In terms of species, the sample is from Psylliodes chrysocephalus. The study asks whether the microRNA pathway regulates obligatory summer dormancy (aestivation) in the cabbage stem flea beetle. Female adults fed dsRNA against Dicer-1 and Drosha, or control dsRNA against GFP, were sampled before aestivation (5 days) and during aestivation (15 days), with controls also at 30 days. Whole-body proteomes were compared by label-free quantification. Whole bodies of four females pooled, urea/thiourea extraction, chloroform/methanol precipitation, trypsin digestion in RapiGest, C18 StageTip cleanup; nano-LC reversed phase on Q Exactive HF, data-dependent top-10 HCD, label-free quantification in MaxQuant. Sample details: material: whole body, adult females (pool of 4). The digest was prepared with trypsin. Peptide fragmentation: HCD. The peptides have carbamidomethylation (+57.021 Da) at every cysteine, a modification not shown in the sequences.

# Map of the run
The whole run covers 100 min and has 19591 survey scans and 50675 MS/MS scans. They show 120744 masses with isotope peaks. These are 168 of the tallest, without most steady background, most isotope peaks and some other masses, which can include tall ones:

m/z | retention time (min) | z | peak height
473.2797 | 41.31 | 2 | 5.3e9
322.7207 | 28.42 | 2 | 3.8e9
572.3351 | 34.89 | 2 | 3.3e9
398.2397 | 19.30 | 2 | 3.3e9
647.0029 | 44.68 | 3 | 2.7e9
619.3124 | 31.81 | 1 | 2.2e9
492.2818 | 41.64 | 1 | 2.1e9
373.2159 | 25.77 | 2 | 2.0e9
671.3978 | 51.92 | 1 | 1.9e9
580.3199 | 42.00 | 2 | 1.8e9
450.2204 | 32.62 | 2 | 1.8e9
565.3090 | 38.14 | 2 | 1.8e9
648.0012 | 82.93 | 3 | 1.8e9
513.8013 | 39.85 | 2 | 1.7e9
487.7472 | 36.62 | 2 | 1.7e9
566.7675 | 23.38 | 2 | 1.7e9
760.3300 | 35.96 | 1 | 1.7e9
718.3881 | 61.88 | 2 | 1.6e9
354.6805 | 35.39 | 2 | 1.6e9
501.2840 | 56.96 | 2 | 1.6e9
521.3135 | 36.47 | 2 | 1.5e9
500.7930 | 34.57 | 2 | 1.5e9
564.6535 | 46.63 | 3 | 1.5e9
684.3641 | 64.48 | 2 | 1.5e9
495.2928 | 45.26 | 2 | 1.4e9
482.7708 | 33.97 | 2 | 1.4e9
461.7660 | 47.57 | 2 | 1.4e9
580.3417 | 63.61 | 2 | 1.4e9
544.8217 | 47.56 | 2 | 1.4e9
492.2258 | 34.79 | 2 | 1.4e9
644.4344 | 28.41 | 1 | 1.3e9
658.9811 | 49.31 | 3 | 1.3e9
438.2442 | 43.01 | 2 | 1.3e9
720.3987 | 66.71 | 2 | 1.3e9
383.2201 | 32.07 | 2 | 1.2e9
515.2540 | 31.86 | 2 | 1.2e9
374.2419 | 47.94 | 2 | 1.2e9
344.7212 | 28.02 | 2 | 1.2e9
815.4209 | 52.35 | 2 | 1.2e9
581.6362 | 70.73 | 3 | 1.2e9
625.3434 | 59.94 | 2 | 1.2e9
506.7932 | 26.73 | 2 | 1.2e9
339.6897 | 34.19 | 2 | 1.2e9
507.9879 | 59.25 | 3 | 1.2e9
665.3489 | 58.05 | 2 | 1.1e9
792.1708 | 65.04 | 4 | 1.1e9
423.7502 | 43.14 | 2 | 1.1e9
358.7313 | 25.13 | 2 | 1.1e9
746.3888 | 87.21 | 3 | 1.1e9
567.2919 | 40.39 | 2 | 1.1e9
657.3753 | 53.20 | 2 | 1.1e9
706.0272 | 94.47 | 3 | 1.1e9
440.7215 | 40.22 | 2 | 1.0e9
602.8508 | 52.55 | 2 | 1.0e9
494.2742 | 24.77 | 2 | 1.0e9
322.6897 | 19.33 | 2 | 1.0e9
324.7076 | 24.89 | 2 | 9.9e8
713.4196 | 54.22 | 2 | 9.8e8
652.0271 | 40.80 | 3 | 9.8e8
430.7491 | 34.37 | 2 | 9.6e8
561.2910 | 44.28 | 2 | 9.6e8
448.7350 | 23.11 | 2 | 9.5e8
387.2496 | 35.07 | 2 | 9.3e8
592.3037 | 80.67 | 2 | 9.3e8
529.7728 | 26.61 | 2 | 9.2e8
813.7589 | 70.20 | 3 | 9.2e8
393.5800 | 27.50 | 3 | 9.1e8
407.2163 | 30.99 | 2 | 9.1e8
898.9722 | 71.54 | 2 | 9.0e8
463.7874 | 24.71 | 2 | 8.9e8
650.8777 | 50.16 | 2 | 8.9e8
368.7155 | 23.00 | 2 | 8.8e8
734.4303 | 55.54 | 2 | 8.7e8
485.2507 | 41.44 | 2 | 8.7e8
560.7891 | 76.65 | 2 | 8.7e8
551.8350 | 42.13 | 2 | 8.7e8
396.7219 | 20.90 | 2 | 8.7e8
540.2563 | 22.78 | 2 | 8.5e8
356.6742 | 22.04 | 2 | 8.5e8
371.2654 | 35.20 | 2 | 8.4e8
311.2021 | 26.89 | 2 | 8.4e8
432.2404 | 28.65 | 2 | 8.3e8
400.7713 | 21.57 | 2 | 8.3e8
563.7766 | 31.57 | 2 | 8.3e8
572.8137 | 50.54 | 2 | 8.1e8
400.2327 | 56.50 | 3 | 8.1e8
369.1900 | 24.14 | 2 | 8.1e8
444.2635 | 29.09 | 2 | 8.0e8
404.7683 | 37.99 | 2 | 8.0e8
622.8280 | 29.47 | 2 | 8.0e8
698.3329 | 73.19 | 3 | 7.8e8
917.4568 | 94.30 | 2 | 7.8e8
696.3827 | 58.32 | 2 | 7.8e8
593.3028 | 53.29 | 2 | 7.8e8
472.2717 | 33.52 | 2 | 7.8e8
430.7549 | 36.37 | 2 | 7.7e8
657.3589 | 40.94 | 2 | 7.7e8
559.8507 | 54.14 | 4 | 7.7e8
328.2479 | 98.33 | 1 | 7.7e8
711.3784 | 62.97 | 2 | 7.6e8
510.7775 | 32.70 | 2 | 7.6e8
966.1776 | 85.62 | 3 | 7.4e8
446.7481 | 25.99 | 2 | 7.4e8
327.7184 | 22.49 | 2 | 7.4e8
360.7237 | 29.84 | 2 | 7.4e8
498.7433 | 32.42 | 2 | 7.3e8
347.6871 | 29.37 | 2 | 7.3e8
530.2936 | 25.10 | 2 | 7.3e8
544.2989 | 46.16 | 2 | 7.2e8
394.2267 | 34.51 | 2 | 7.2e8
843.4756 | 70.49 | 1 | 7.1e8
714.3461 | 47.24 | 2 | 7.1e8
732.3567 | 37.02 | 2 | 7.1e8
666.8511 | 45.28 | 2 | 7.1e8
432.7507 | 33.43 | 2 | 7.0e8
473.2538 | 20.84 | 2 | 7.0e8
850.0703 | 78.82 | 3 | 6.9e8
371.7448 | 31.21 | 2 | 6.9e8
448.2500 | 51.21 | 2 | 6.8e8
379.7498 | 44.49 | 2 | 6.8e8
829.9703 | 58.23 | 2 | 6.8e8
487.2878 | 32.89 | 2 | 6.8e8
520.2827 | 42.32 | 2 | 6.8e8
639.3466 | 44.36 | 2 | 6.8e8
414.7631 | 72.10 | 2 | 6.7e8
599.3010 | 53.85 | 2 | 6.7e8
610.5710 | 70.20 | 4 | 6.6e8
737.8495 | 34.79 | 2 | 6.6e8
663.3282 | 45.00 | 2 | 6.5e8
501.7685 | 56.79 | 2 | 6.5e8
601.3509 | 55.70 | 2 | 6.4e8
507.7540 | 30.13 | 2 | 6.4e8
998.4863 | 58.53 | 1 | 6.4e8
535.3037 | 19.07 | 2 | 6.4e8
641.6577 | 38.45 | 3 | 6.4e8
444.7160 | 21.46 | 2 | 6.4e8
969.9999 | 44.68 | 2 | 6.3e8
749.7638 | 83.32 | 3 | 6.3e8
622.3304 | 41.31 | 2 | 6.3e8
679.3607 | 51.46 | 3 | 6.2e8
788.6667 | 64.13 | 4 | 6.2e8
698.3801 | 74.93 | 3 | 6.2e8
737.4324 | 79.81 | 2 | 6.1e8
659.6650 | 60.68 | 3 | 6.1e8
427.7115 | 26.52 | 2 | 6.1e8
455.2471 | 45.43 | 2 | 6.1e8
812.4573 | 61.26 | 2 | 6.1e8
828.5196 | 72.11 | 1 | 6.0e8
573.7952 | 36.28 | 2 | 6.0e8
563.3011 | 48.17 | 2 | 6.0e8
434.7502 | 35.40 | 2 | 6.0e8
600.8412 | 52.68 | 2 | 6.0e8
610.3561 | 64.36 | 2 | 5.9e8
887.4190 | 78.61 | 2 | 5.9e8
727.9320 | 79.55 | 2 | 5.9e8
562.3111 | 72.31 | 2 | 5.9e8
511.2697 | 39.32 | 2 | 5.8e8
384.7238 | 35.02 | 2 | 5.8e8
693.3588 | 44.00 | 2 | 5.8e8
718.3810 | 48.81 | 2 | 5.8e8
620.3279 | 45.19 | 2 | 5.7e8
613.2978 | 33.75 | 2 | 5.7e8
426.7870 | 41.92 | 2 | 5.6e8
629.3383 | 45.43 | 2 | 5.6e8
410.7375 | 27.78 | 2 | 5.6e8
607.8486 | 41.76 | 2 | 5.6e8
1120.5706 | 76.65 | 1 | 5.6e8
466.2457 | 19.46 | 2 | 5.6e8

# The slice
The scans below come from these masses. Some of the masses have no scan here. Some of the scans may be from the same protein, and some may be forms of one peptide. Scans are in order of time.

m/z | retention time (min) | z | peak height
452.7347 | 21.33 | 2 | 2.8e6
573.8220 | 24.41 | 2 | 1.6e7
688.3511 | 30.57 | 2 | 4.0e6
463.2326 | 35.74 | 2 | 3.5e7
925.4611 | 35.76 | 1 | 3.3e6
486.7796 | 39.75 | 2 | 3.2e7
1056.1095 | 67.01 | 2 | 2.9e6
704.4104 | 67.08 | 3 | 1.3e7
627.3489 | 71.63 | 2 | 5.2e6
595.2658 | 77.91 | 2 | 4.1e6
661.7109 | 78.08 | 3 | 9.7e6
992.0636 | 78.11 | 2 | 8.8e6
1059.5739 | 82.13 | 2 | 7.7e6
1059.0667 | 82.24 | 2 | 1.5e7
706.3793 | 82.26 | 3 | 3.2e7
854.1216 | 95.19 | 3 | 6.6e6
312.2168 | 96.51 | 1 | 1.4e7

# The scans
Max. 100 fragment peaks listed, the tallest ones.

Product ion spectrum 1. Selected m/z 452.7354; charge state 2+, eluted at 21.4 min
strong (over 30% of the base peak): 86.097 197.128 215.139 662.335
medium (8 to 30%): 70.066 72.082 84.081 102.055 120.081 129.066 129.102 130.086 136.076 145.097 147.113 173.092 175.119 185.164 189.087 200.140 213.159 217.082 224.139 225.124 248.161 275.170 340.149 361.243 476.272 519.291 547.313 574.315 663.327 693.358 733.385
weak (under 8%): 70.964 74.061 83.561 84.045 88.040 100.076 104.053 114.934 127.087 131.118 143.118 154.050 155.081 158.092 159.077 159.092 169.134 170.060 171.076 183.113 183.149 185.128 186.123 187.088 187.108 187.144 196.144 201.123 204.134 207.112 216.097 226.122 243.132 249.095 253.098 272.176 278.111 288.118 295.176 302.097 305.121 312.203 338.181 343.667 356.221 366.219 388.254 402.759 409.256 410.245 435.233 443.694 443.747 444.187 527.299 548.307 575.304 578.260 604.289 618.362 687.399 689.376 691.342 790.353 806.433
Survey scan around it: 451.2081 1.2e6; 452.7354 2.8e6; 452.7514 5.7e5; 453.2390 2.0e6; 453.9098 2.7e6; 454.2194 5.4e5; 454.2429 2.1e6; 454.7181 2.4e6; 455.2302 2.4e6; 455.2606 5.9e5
Candidate peptides:
1. EIDADLTK: 0.95
What each peak is: 86.097 [imm(L/I)] | 215.139 [a2] | 662.335 [y6] | 147.113 [y1] | 129.102 [y1-H2O] | 225.124 [b2-H2O] | 248.161 [y2] | 84.081 [imm(K-NH3)] | 130.086 [y1-NH3] | 476.272 [y4] | 547.313 [y5] | 340.149 [b3-H2O] | 361.243 [y3] | 102.055 [a1] | 88.040 [imm(D)] | 302.097 [internal DAD] | 74.061 [imm(T)] | 84.045 [imm(E-H2O)] | 243.132 [b2]

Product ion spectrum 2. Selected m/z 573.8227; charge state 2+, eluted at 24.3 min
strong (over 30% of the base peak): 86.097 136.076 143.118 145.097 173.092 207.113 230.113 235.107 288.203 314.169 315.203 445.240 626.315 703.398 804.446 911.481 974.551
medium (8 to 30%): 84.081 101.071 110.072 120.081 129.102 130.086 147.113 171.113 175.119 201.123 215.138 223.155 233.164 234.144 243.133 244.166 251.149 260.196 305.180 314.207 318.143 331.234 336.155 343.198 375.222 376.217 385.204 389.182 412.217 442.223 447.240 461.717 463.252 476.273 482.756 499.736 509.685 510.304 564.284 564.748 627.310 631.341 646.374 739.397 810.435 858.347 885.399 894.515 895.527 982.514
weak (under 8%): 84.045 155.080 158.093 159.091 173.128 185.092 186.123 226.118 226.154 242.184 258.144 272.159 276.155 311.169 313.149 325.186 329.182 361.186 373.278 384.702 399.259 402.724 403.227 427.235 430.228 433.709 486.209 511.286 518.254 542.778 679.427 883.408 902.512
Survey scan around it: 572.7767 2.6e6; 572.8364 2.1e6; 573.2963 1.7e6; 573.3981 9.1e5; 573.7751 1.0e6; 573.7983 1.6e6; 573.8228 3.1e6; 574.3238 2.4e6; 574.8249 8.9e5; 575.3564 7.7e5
Candidate peptides:
1. TAGITGAVTVEK: 0.99
What each peak is: 145.097 [a2] | 230.113 [b3] | 173.092 [b2] | 804.446 [y8] | 86.097 [imm(L/I)] | 974.551 [y10] | 315.203 [a4] | 703.398 [y7] | 147.113 [y1] | 129.102 [y1-H2O] | 476.273 [y4] | 84.081 [imm(K-NH3)] | 343.198 [b4] | 375.222 [y3] | 646.374 [y6] | 130.086 [y1-NH3] | 982.514 [b11-H2O] | 155.080 [b2-H2O] | 329.182 [internal GITG] | 325.186 [b4-H2O] | 258.144 [y2-H2O] | 84.045 [imm(E-H2O)] | 272.159 [internal GIT] | 276.155 [y2] | 402.724 [y8++]
Probably co-isolated: YATALYSAASK/2 at m/z 573.30, with 234.144 [y2] | 235.107 [b2] | 305.180 [y3] | 336.155 [b3] | 376.217 [y4] | 463.252 [y5] | 626.315 [y6] | 739.397 [y7] | 810.435 [y8] | 911.481 [y9]

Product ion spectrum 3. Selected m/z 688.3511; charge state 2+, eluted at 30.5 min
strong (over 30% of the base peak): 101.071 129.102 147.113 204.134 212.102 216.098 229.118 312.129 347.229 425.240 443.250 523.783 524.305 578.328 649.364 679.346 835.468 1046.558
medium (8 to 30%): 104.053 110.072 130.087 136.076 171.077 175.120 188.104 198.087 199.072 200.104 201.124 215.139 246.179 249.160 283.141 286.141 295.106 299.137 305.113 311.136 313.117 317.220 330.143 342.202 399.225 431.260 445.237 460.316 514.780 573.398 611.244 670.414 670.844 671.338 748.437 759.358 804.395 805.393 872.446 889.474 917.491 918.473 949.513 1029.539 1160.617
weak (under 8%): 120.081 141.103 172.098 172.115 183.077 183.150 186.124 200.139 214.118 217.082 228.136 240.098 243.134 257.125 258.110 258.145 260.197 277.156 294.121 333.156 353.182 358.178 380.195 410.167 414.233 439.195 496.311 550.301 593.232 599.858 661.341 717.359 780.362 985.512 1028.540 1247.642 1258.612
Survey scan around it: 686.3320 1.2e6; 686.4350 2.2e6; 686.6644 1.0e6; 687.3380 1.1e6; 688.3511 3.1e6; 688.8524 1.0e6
Candidate peptides:
1. QSNPNSVAFNLGK: 0.99
What each peak is: 1046.558 [y10] | 679.346 [prec-H2O++] | 649.364 [y6] | 216.098 [b2] | 129.102 [y1-H2O] | 204.134 [y2] | 523.783 [y10++] | 147.113 [y1] | 212.102 [internal NP] | 101.071 [a1] | 835.468 [y8] | 578.328 [y5] | 312.129 [b3-H2O] | 198.087 [b2-H2O] | 431.260 [y4] | 748.437 [y7] | 199.072 [b2-NH3] | 330.143 [b3] | 1029.539 [y10-NH3] | 317.220 [y3] | 514.780 [y10-H2O++] | 1160.617 [y11] | 949.513 [y9] | 299.137 [internal SNP] | 188.104 [a2] | 130.087 [y1-NH3] | 313.117 [b3-NH3] | 611.244 [b6-NH3] | 120.081 [imm(F)] | 186.124 [y2-H2O] | 333.156 [internal AFN] | 410.167 [b4-NH3] | 1028.540 [y10-H2O] | 780.362 [b8-H2O] | 258.145 [internal SVA] | 1247.642 [y12] | 200.139 [internal NL-CO] | 228.136 [internal NL] | 414.233 [y4-NH3]

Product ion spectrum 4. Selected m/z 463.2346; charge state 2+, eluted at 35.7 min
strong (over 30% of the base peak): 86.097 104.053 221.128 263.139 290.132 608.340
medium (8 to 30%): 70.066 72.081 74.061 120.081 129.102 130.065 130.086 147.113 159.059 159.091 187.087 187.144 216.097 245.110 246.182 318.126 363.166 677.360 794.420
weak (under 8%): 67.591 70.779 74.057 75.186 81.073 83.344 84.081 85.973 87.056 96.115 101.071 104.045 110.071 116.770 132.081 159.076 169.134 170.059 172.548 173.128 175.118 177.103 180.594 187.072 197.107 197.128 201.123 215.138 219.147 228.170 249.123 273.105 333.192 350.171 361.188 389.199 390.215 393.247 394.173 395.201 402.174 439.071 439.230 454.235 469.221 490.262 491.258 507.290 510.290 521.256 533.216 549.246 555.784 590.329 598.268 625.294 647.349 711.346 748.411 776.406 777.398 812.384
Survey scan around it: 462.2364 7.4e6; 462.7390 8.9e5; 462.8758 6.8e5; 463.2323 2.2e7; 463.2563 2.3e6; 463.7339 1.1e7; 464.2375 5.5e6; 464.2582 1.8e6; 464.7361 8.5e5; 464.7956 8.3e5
Candidate peptides:
1. MWTNFVK: 0.99
What each peak is: 104.053 [imm(M)] | 290.132 [a2] | 608.340 [y5] | 159.091 [imm(W)] | 363.166 [internal TNF] | 794.420 [y6] | 120.081 [imm(F)] | 147.113 [y1] | 318.126 [b2] | 216.097 [internal TN] | 246.182 [y2] | 130.086 [y1-NH3] | 129.102 [y1-H2O] | 72.081 [imm(V)] | 74.061 [imm(T)] | 393.247 [y3] | 507.290 [y4] | 389.199 [y6-NH3++] | 590.329 [y5-H2O] | 84.081 [imm(K-NH3)] | 549.246 [internal WTNF] | 533.216 [b4] | 490.262 [y4-NH3] | 776.406 [y6-H2O] | 361.188 [internal NFV] | 402.174 [internal WTN] | 777.398 [y6-NH3] | 228.170 [y2-H2O] | 87.056 [imm(N)]

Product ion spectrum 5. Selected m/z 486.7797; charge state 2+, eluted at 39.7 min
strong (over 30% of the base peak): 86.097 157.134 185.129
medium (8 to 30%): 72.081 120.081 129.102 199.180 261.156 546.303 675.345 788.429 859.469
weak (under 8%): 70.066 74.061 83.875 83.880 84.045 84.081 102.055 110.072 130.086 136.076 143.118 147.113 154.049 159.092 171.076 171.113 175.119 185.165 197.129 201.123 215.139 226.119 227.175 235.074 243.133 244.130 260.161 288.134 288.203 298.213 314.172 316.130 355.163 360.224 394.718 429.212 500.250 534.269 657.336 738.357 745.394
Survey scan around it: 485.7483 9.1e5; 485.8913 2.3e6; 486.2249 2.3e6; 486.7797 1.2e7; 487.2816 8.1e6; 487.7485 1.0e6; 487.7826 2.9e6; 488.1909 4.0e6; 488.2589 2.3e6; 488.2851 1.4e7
Candidate peptides:
1. LAIEWVNK: 0.99
What each peak is: 86.097 [imm(L/I)] | 157.134 [a2] | 185.129 [b2] | 788.429 [y6] | 261.156 [y2] | 675.345 [y5] | 546.303 [y4] | 72.081 [imm(V)] | 859.469 [y7] | 129.102 [y1-H2O] | 243.133 [internal IE] | 360.224 [y3] | 147.113 [y1] | 215.139 [internal IE-CO] | 159.092 [imm(W)] | 429.212 [internal IEW] | 84.081 [imm(K-NH3)] | 394.718 [y6++] | 244.130 [y2-NH3] | 130.086 [y1-NH3] | 102.055 [imm(E)] | 314.172 [internal AIE] | 84.045 [imm(E-H2O)] | 657.336 [y5-H2O] | 316.130 [internal EW] | 298.213 [b3] | 288.134 [internal EW-CO] | 500.250 [internal AIEW]

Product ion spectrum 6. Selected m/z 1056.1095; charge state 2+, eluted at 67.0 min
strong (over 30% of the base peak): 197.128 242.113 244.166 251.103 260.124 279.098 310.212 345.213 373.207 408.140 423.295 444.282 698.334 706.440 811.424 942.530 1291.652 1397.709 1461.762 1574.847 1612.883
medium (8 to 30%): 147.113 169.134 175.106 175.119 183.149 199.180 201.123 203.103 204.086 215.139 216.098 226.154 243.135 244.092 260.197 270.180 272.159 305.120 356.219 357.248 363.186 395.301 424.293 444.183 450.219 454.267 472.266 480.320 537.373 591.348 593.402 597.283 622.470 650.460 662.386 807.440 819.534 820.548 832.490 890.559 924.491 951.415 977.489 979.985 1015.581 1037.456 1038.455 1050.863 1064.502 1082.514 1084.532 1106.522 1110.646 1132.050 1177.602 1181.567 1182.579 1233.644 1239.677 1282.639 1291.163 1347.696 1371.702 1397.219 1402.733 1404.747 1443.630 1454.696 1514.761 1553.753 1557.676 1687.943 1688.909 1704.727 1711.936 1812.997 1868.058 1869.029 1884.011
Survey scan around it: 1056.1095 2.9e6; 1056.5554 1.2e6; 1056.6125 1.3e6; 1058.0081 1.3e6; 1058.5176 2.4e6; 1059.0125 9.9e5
Candidate peptides:
1. KVPVLIGINSEEGLAFSLPK: 0.99
What each peak is: 244.166 [y2] | 1461.762 [y14] | 310.212 [internal PVL] | 1291.652 [y12] | 942.530 [y18++] | 423.295 [internal PVLI] | 1574.847 [y15] | 444.282 [y4] | 147.113 [y1] | 650.460 [b6] | 480.320 [internal PVLIG] | 1687.943 [y16] | 1177.602 [y11] | 1404.747 [y13] | 1868.058 [b18] | 591.348 [y5] | 662.386 [y6] | 593.402 [internal PVLIGI] | 226.154 [y2-H2O] | 357.248 [y3] | 832.490 [y8] | 424.293 [b4] | 537.373 [b5]

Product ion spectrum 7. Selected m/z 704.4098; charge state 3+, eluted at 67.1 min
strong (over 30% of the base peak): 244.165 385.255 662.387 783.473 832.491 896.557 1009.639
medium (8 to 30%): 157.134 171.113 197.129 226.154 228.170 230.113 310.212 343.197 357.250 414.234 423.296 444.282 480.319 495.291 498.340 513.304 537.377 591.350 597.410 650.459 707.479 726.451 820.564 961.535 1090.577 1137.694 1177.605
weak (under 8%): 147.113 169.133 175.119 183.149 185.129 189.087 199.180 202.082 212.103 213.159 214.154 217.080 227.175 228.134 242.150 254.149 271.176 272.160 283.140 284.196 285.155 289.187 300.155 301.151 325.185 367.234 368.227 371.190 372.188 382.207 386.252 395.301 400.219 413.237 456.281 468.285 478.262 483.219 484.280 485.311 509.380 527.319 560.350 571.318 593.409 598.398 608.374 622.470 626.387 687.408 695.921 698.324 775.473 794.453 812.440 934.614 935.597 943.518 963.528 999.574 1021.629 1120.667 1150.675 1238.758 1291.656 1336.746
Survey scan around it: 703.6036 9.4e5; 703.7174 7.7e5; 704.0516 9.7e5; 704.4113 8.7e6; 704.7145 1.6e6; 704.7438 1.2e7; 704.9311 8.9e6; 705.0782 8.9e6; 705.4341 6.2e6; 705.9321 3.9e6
Same neutral mass as scan 6, at another charge and at about the same time. Recurring here: scan 6's y2, y3, y4, y5, y6, y8, y11 and y12.
Candidate peptides:
1. KVPVLIGINSEEGLAFSLPK: 0.99
What each peak is: 244.165 [y2] | 832.491 [y8] | 662.387 [y6] | 961.535 [y9] | 591.350 [y5] | 310.212 [internal PVL] | 707.479 [b7] | 423.296 [internal PVLI] | 650.459 [b6] | 820.564 [b8] | 444.282 [y4] | 480.319 [internal PVLIG] | 537.377 [b5] | 357.250 [y3] | 1177.605 [y11] | 228.170 [b2] | 1090.577 [y10] | 226.154 [y2-H2O] | 300.155 [internal EGL] | 1291.656 [y12] | 775.473 [y7] | 934.614 [b9] | 1336.746 [b13] | 285.155 [internal GIN] | 147.113 [y1] | 242.150 [internal GLA] | 371.190 [internal EGLA] | 1150.675 [b11] | 943.518 [y9-H2O] | 284.196 [internal LIG] | 509.380 [a5] | 372.188 [internal GINS]

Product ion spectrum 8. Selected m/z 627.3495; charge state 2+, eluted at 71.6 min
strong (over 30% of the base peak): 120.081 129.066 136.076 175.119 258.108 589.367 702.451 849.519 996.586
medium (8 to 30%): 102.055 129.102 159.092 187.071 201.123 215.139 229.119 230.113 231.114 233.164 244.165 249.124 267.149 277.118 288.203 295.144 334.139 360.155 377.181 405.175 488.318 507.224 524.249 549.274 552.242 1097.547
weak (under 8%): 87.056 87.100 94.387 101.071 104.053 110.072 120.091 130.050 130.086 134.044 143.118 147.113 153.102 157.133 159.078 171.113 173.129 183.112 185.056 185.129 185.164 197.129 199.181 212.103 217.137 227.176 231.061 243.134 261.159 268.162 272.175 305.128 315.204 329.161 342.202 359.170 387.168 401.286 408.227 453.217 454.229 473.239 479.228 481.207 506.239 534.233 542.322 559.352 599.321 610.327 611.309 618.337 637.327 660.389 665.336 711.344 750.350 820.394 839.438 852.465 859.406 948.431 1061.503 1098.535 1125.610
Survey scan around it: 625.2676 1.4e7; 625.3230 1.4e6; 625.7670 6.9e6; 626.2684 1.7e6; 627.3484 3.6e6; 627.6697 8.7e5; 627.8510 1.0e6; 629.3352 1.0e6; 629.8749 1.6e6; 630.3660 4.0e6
Candidate peptides:
1. AGEFFITSILR: 0.99
What each peak is: 702.451 [y6] | 589.367 [y5] | 849.519 [y7] | 258.108 [b3] | 120.081 [imm(F)] | 175.119 [y1] | 996.586 [y8] | 129.066 [b2] | 102.055 [imm(E)] | 488.318 [y4] | 405.175 [b4] | 277.118 [internal EF] | 201.123 [internal SI] | 377.181 [a4] | 267.149 [internal FF-CO] | 334.139 [internal GEF] | 187.071 [internal GE] | 295.144 [internal FF] | 215.139 [internal IT] | 524.249 [a5] | 552.242 [b5] | 230.113 [a3] | 288.203 [y2] | 249.124 [internal EF-CO] | 233.164 [internal FI-CO] | 173.129 [internal SI-CO] | 401.286 [y3] | 101.071 [a2] | 261.159 [internal FI] | 199.181 [internal IL-CO] | 197.129 [internal IT-H2O] | 387.168 [b4-H2O] | 618.337 [prec-H2O++] | 408.227 [internal FFI] | 534.233 [b5-H2O] | 481.207 [internal GEFF] | 183.112 [internal SI-H2O] | 227.176 [internal IL] | 159.078 [internal GE-CO] | 665.336 [b6]

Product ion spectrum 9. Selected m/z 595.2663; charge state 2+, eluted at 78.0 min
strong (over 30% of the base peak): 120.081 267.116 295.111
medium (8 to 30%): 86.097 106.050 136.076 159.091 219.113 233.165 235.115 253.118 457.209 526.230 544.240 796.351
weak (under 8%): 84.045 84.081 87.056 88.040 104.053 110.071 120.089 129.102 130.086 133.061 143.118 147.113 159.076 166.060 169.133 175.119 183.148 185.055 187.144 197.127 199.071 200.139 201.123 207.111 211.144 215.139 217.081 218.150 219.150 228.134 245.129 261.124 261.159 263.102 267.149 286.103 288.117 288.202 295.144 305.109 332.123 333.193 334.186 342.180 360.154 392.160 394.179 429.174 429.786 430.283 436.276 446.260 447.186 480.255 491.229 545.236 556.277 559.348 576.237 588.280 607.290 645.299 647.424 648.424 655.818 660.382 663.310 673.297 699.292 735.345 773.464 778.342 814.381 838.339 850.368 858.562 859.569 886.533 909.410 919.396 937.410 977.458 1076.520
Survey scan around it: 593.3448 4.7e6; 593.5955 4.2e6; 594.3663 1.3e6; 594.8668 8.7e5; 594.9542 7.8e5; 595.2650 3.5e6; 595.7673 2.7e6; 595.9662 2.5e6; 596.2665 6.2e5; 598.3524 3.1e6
Candidate peptides:
1. YMVPPFDSFS: 0.99
What each peak is: 120.081 [imm(F)] | 295.111 [b2] | 267.116 [a2] | 796.351 [y7] | 457.209 [internal PPFD] | 544.240 [internal PPFDS] | 106.050 [y1] | 253.118 [y2] | 136.076 [imm(Y)] | 342.180 [internal PPF] | 937.410 [b8] | 360.154 [internal PFD] | 778.342 [y7-H2O] | 394.179 [b3] | 491.229 [b4] | 447.186 [internal PFDS] | 588.280 [b5] | 699.292 [y6] | 919.396 [b8-H2O] | 909.410 [a8] | 735.345 [b6] | 197.127 [internal VP] | 88.040 [y1-H2O] | 104.053 [imm(M)] | 169.133 [internal VP-CO] | 245.129 [internal PF] | 850.368 [b7] | 263.102 [internal FD]

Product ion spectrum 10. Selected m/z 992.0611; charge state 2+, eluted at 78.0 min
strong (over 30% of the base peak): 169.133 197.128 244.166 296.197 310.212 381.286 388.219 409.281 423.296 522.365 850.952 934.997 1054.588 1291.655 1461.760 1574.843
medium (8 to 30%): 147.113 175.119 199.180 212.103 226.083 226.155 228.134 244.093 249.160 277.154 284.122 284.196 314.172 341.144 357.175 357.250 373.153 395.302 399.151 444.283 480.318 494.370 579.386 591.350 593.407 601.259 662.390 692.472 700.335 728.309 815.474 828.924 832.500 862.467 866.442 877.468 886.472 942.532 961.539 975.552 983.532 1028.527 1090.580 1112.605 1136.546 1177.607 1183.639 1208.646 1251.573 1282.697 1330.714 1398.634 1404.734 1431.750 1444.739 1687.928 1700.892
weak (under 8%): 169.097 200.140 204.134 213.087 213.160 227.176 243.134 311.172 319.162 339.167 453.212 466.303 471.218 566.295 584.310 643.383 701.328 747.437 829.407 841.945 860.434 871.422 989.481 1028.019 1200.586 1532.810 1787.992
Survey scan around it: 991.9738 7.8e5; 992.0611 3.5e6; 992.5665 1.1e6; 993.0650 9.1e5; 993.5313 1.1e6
Compared with scan 6, this peptide measures about 128.10 Da lighter. Recurring here: scan 6's y8, y11, y12, y13, y14, y15, y16 and y18++. Shifted by that mass: scan 6's b4 to 296.197 (b3 here), b5 to 409.281 (b4 here), b6 to 522.365 (b5 here).
Candidate peptides:
1. VPVLIGINSEEGLAFSLPK: 0.99
What each peak is: 1461.760 [y14] | 409.281 [b4] | 310.212 [internal PVL] | 197.128 [b2] | 244.166 [y2] | 296.197 [b3] | 1291.655 [y12] | 423.296 [internal PVLI] | 381.286 [a4] | 1574.843 [y15] | 169.133 [a2] | 522.365 [b5] | 579.386 [b6] | 494.370 [a5] | 1177.607 [y11] | 480.318 [internal PVLIG] | 662.390 [y6] | 1404.734 [y13] | 591.350 [y5] | 228.134 [internal IN] | 1687.928 [y16] | 147.113 [y1] | 444.283 [y4] | 832.500 [y8] | 692.472 [b7] | 961.539 [y9] | 226.155 [y2-H2O] | 357.250 [y3] | 942.532 [y18++] | 1090.580 [y10] | 199.180 [internal LI-CO] | 284.196 [internal LIG] | 1208.646 [b12] | 815.474 [y8-NH3] | 1444.739 [y14-NH3] | 200.140 [internal IN-CO] | 227.176 [internal LI] | 213.160 [internal VL]

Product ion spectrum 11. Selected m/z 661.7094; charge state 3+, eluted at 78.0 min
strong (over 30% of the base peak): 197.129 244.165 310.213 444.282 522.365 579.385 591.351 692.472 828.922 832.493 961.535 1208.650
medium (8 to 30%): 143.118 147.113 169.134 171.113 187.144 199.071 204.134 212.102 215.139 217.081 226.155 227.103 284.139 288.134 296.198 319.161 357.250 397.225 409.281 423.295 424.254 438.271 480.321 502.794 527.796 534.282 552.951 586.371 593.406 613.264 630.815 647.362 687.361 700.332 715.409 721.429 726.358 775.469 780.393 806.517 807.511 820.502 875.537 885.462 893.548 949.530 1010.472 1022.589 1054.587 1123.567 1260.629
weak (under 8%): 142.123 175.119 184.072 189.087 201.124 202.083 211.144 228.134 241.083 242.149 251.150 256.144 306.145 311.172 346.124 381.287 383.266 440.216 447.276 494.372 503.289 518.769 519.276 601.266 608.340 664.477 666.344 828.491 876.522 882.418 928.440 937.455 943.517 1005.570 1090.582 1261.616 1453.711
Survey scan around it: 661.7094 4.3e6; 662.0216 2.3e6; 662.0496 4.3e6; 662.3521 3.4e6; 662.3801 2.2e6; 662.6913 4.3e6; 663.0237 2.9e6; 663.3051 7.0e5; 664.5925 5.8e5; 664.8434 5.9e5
Same neutral mass as scan 10, at another charge and at about the same time. Recurring here: scan 10's y1, y2, y3, y4, y5, y8, y9 and y10.
Candidate peptides:
1. VPVLIGINSEEGLAFSLPK: 0.95
What each peak is: 244.165 [y2] | 832.493 [y8] | 591.351 [y5] | 197.129 [b2] | 961.535 [y9] | 310.213 [internal PVL] | 522.365 [b5] | 579.385 [b6] | 692.472 [b7] | 444.282 [y4] | 1208.650 [b12] | 409.281 [b4] | 806.517 [b8] | 357.250 [y3] | 775.469 [y7] | 226.155 [y2-H2O] | 169.134 [a2] | 147.113 [y1] | 423.295 [internal PVLI] | 143.118 [internal IG-CO] | 893.548 [b9] | 593.406 [internal PVLIGI] | 296.198 [b3] | 1022.589 [b10] | 875.537 [b9-H2O] | 217.081 [internal SE] | 199.071 [internal SE-H2O] | 480.321 [internal PVLIG] | 288.134 [internal AFS-H2O] | 171.113 [internal IG] | 189.087 [internal SE-CO] | 876.522 [b9-NH3] | 494.372 [a5] | 943.517 [y9-H2O] | 184.072 [internal NS-H2O] | 201.124 [internal SL] | 381.287 [a4] | 202.083 [internal NS] | 306.145 [internal AFS] | 242.149 [internal GLA] | 1090.582 [y10] | 346.124 [internal SEE] | 1005.570 [b10-NH3] | 211.144 [internal LP] | 228.134 [internal IN] | 383.266 [internal VLIG] | 664.477 [a7]

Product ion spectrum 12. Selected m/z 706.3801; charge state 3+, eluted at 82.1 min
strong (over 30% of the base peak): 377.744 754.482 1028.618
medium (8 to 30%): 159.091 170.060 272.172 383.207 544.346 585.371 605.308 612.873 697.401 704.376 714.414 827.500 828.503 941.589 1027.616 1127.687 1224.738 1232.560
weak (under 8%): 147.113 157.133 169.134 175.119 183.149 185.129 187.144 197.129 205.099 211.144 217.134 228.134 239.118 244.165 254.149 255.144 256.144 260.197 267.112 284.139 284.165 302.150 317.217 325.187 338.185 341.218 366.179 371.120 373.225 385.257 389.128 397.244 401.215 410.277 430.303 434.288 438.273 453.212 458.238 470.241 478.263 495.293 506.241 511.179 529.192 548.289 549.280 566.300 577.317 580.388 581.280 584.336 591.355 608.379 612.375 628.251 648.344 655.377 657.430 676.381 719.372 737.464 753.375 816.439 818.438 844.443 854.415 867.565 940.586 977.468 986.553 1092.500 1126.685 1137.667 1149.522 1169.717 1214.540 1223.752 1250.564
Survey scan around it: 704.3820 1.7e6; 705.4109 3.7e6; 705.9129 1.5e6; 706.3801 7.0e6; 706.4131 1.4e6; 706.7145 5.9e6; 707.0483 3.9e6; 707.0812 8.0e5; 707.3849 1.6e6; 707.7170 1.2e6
Candidate peptides:
1. VGPFGFVGTDDGTIPLNLGLK: 0.99
What each peak is: 754.482 [y7] | 377.744 [y7++] | 1232.560 [b13-H2O] | 704.376 [b7] | 605.308 [b6] | 383.207 [b4-H2O] | 544.346 [y5] | 657.430 [y6] | 325.187 [internal PLN] | 867.565 [y8] | 1250.564 [b13] | 577.317 [a6] | 317.217 [y3] | 373.225 [a4] | 608.379 [internal PLNLGL] | 147.113 [y1] | 548.289 [internal PFGFV] | 676.381 [a7] | 438.273 [internal IPLN] | 430.303 [y4] | 495.293 [internal PLNLG] | 389.128 [internal GTDD] | 1149.522 [b12] | 434.288 [y8++] | 254.149 [b3] | 401.215 [b4] | 844.443 [b9-H2O] | 302.150 [internal GPF] | 341.218 [internal LNL] | 260.197 [y2] | 977.468 [b10] | 1092.500 [b11] | 458.238 [b5]
Probably co-isolated: WPVSLLESILPR/2 at m/z 705.41, with 175.119 [y1] | 272.172 [y2] | 284.139 [b2] | 385.257 [y3] | 470.241 [b4] | 585.371 [y5] | 714.414 [y6] | 827.500 [y7] | 940.586 [y8] | 1027.616 [y9] | 1126.685 [y10]

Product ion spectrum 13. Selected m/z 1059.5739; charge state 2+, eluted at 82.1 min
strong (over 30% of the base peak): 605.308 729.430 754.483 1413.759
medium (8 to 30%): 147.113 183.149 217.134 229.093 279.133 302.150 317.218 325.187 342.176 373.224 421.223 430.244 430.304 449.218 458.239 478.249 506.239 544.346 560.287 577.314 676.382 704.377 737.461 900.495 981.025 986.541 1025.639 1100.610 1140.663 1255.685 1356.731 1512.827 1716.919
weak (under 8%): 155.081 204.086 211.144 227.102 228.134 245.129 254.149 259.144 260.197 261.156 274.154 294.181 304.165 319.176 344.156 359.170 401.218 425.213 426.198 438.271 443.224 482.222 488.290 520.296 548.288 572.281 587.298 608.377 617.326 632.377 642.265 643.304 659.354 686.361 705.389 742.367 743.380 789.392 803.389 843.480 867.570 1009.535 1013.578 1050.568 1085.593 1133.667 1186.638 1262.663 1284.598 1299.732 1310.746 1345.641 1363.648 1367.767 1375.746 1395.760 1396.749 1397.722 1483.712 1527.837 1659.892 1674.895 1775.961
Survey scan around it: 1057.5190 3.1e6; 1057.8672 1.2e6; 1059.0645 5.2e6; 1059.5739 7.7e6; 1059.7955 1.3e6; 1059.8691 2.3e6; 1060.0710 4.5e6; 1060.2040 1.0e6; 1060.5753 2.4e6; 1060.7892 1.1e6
Candidate peptides:
1. VGPFGFVGTDDGTIPLNLGLK via the M+1 peak: 0.99
What each peak is: 754.483 [y7] | 1413.759 [y14] | 605.308 [b6] | 577.314 [a6] | 1512.827 [y15] | 704.377 [b7] | 1025.639 [y10] | 217.134 [internal PF-CO] | 317.218 [y3] | 302.150 [internal GPF] | 676.382 [a7] | 544.346 [y5] | 373.224 [a4] | 449.218 [internal PFGF] | 183.149 [internal IP-CO] | 430.244 [a5] | 458.239 [b5] | 1356.731 [y13] | 430.304 [y4] | 981.025 [y19++] | 737.461 [y7-NH3] | 1140.663 [y11] | 1255.685 [y12] | 1716.919 [y17] | 325.187 [internal PLN] | 147.113 [y1] | 867.570 [y8] | 548.288 [internal PFGFV] | 1659.892 [y16] | 254.149 [b3] | 686.361 [b7-H2O] | 1345.641 [b14-H2O] | 1395.760 [y14-H2O] | 245.129 [internal PF] | 359.170 [internal GPFG] | 211.144 [internal IP] | 587.298 [b6-H2O] | 155.081 [internal GP] | 438.271 [internal IPLN] | 1363.648 [b14] | 304.165 [internal GFV] | 228.134 [internal LN] | 401.218 [b4] | 608.377 [internal PLNLGL] | 1009.535 [y20++] | 260.197 [y2]

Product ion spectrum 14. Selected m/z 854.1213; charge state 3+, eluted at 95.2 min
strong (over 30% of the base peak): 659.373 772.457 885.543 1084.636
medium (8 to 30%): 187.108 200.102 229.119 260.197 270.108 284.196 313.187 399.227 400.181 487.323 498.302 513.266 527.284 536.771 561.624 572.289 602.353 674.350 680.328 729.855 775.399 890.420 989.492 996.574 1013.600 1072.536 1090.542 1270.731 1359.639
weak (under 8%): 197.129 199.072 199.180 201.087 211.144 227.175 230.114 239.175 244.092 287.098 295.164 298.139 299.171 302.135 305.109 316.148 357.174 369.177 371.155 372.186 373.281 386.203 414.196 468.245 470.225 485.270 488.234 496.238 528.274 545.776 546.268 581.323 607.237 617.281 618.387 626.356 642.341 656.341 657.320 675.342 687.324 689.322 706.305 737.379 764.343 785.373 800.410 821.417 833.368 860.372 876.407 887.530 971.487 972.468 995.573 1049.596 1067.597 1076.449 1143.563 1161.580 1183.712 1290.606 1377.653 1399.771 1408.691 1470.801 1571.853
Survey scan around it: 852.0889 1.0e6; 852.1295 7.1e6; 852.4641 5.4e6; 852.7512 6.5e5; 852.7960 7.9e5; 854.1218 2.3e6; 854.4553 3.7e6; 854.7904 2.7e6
Candidate peptides:
1. GLIDQFTDVTAESVAQLIGDNLLK: 0.99
What each peak is: 659.373 [y6] | 772.457 [y7] | 1084.636 [y10] | 885.543 [y8] | 1013.600 [y9] | 989.492 [b9] | 487.323 [y4] | 996.574 [y9-NH3] | 284.196 [b3] | 260.197 [y2] | 1359.639 [b13-H2O] | 602.353 [y5] | 200.102 [internal AQ] | 674.350 [b6] | 1090.542 [b10] | 400.181 [internal IGDN] | 527.284 [b5] | 1270.731 [y12] | 399.227 [b4] | 1072.536 [b10-H2O] | 498.302 [y9-H2O++] | 313.187 [internal AQL] | 229.119 [internal ID] | 775.399 [b7] | 890.420 [b8] | 187.108 [internal SV] | 1161.580 [b11] | 1183.712 [y11] | 244.092 [internal DQ] | 201.087 [internal AE] | 971.487 [b9-H2O] | 1377.653 [b13] | 302.135 [internal TAE] | 357.174 [internal IDQ] | 373.281 [y3] | 1290.606 [b12] | 386.203 [internal SVAQ] | 1143.563 [b11-H2O] | 199.180 [internal LI-CO] | 227.175 [internal LI] | 1067.597 [y10-NH3] | 287.098 [internal GDN] | 298.139 [internal TDV-H2O] | 1399.771 [y13] | 972.468 [b9-NH3] | 299.171 [internal VAQ] | 656.341 [b6-H2O] | 316.148 [internal TDV] | 642.341 [y6-NH3] | 657.320 [b6-NH3] | 1571.853 [y15] | 1470.801 [y14]

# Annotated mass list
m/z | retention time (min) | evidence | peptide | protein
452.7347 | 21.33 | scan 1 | EIDADLTK | Carboxylic ester hydrolase (A0A9P0GKW7)
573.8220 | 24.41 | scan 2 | TAGITGAVTVEK | Carboxylic ester hydrolase (A0A9P0GKW7)
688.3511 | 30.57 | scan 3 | QSNPNSVAFNLGK | Carboxylic ester hydrolase (A0A9P0GKW7)
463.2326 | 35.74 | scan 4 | MWTNFVK | Carboxylic ester hydrolase (A0A9P0GKW7)
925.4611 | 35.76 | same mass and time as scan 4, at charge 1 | MWTNFVK | Carboxylic ester hydrolase (A0A9P0GKW7)
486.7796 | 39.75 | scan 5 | LAIEWVNK | Carboxylic ester hydrolase (A0A9P0GKW7)
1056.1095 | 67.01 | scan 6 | KVPVLIGINSEEGLAFSLPK | Carboxylic ester hydrolase (A0A9P0GKW7)
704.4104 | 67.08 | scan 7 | KVPVLIGINSEEGLAFSLPK | Carboxylic ester hydrolase (A0A9P0GKW7)
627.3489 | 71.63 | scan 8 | AGEFFITSILR | Lipoyl synthase, mitochondrial (A0A9P0GDH3)
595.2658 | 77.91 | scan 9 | YMVPPFDSFS | Carboxylic ester hydrolase (A0A9P0GKW7)
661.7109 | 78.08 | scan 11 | VPVLIGINSEEGLAFSLPK | Carboxylic ester hydrolase (A0A9P0GKW7)
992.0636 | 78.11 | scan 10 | VPVLIGINSEEGLAFSLPK | Carboxylic ester hydrolase (A0A9P0GKW7)
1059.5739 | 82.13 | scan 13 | VGPFGFVGTDDGTIPLNLGLK via the M+1 peak | Carboxylic ester hydrolase (A0A9P0GKW7)
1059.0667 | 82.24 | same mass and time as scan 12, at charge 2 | VGPFGFVGTDDGTIPLNLGLK | Carboxylic ester hydrolase (A0A9P0GKW7)
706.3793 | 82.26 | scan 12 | VGPFGFVGTDDGTIPLNLGLK | Carboxylic ester hydrolase (A0A9P0GKW7)
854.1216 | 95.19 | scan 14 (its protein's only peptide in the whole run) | GLIDQFTDVTAESVAQLIGDNLLK | Nuclear pore protein (A0A9P0D7K7) (rests on one peptide)
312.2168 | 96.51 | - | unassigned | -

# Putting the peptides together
- Scans 1, 2, 3, 4, 5, 6, 7, 9, 10, 11, 12 and 13: 9 peptides of Carboxylic ester hydrolase (PSYICH_LOCUS13449, A0A9P0GKW7). These scans cover residues 163-183, 187-194, 249-261, 289-300, 319-338, 345-352, 478-484 and 537-546 of its 546 residues.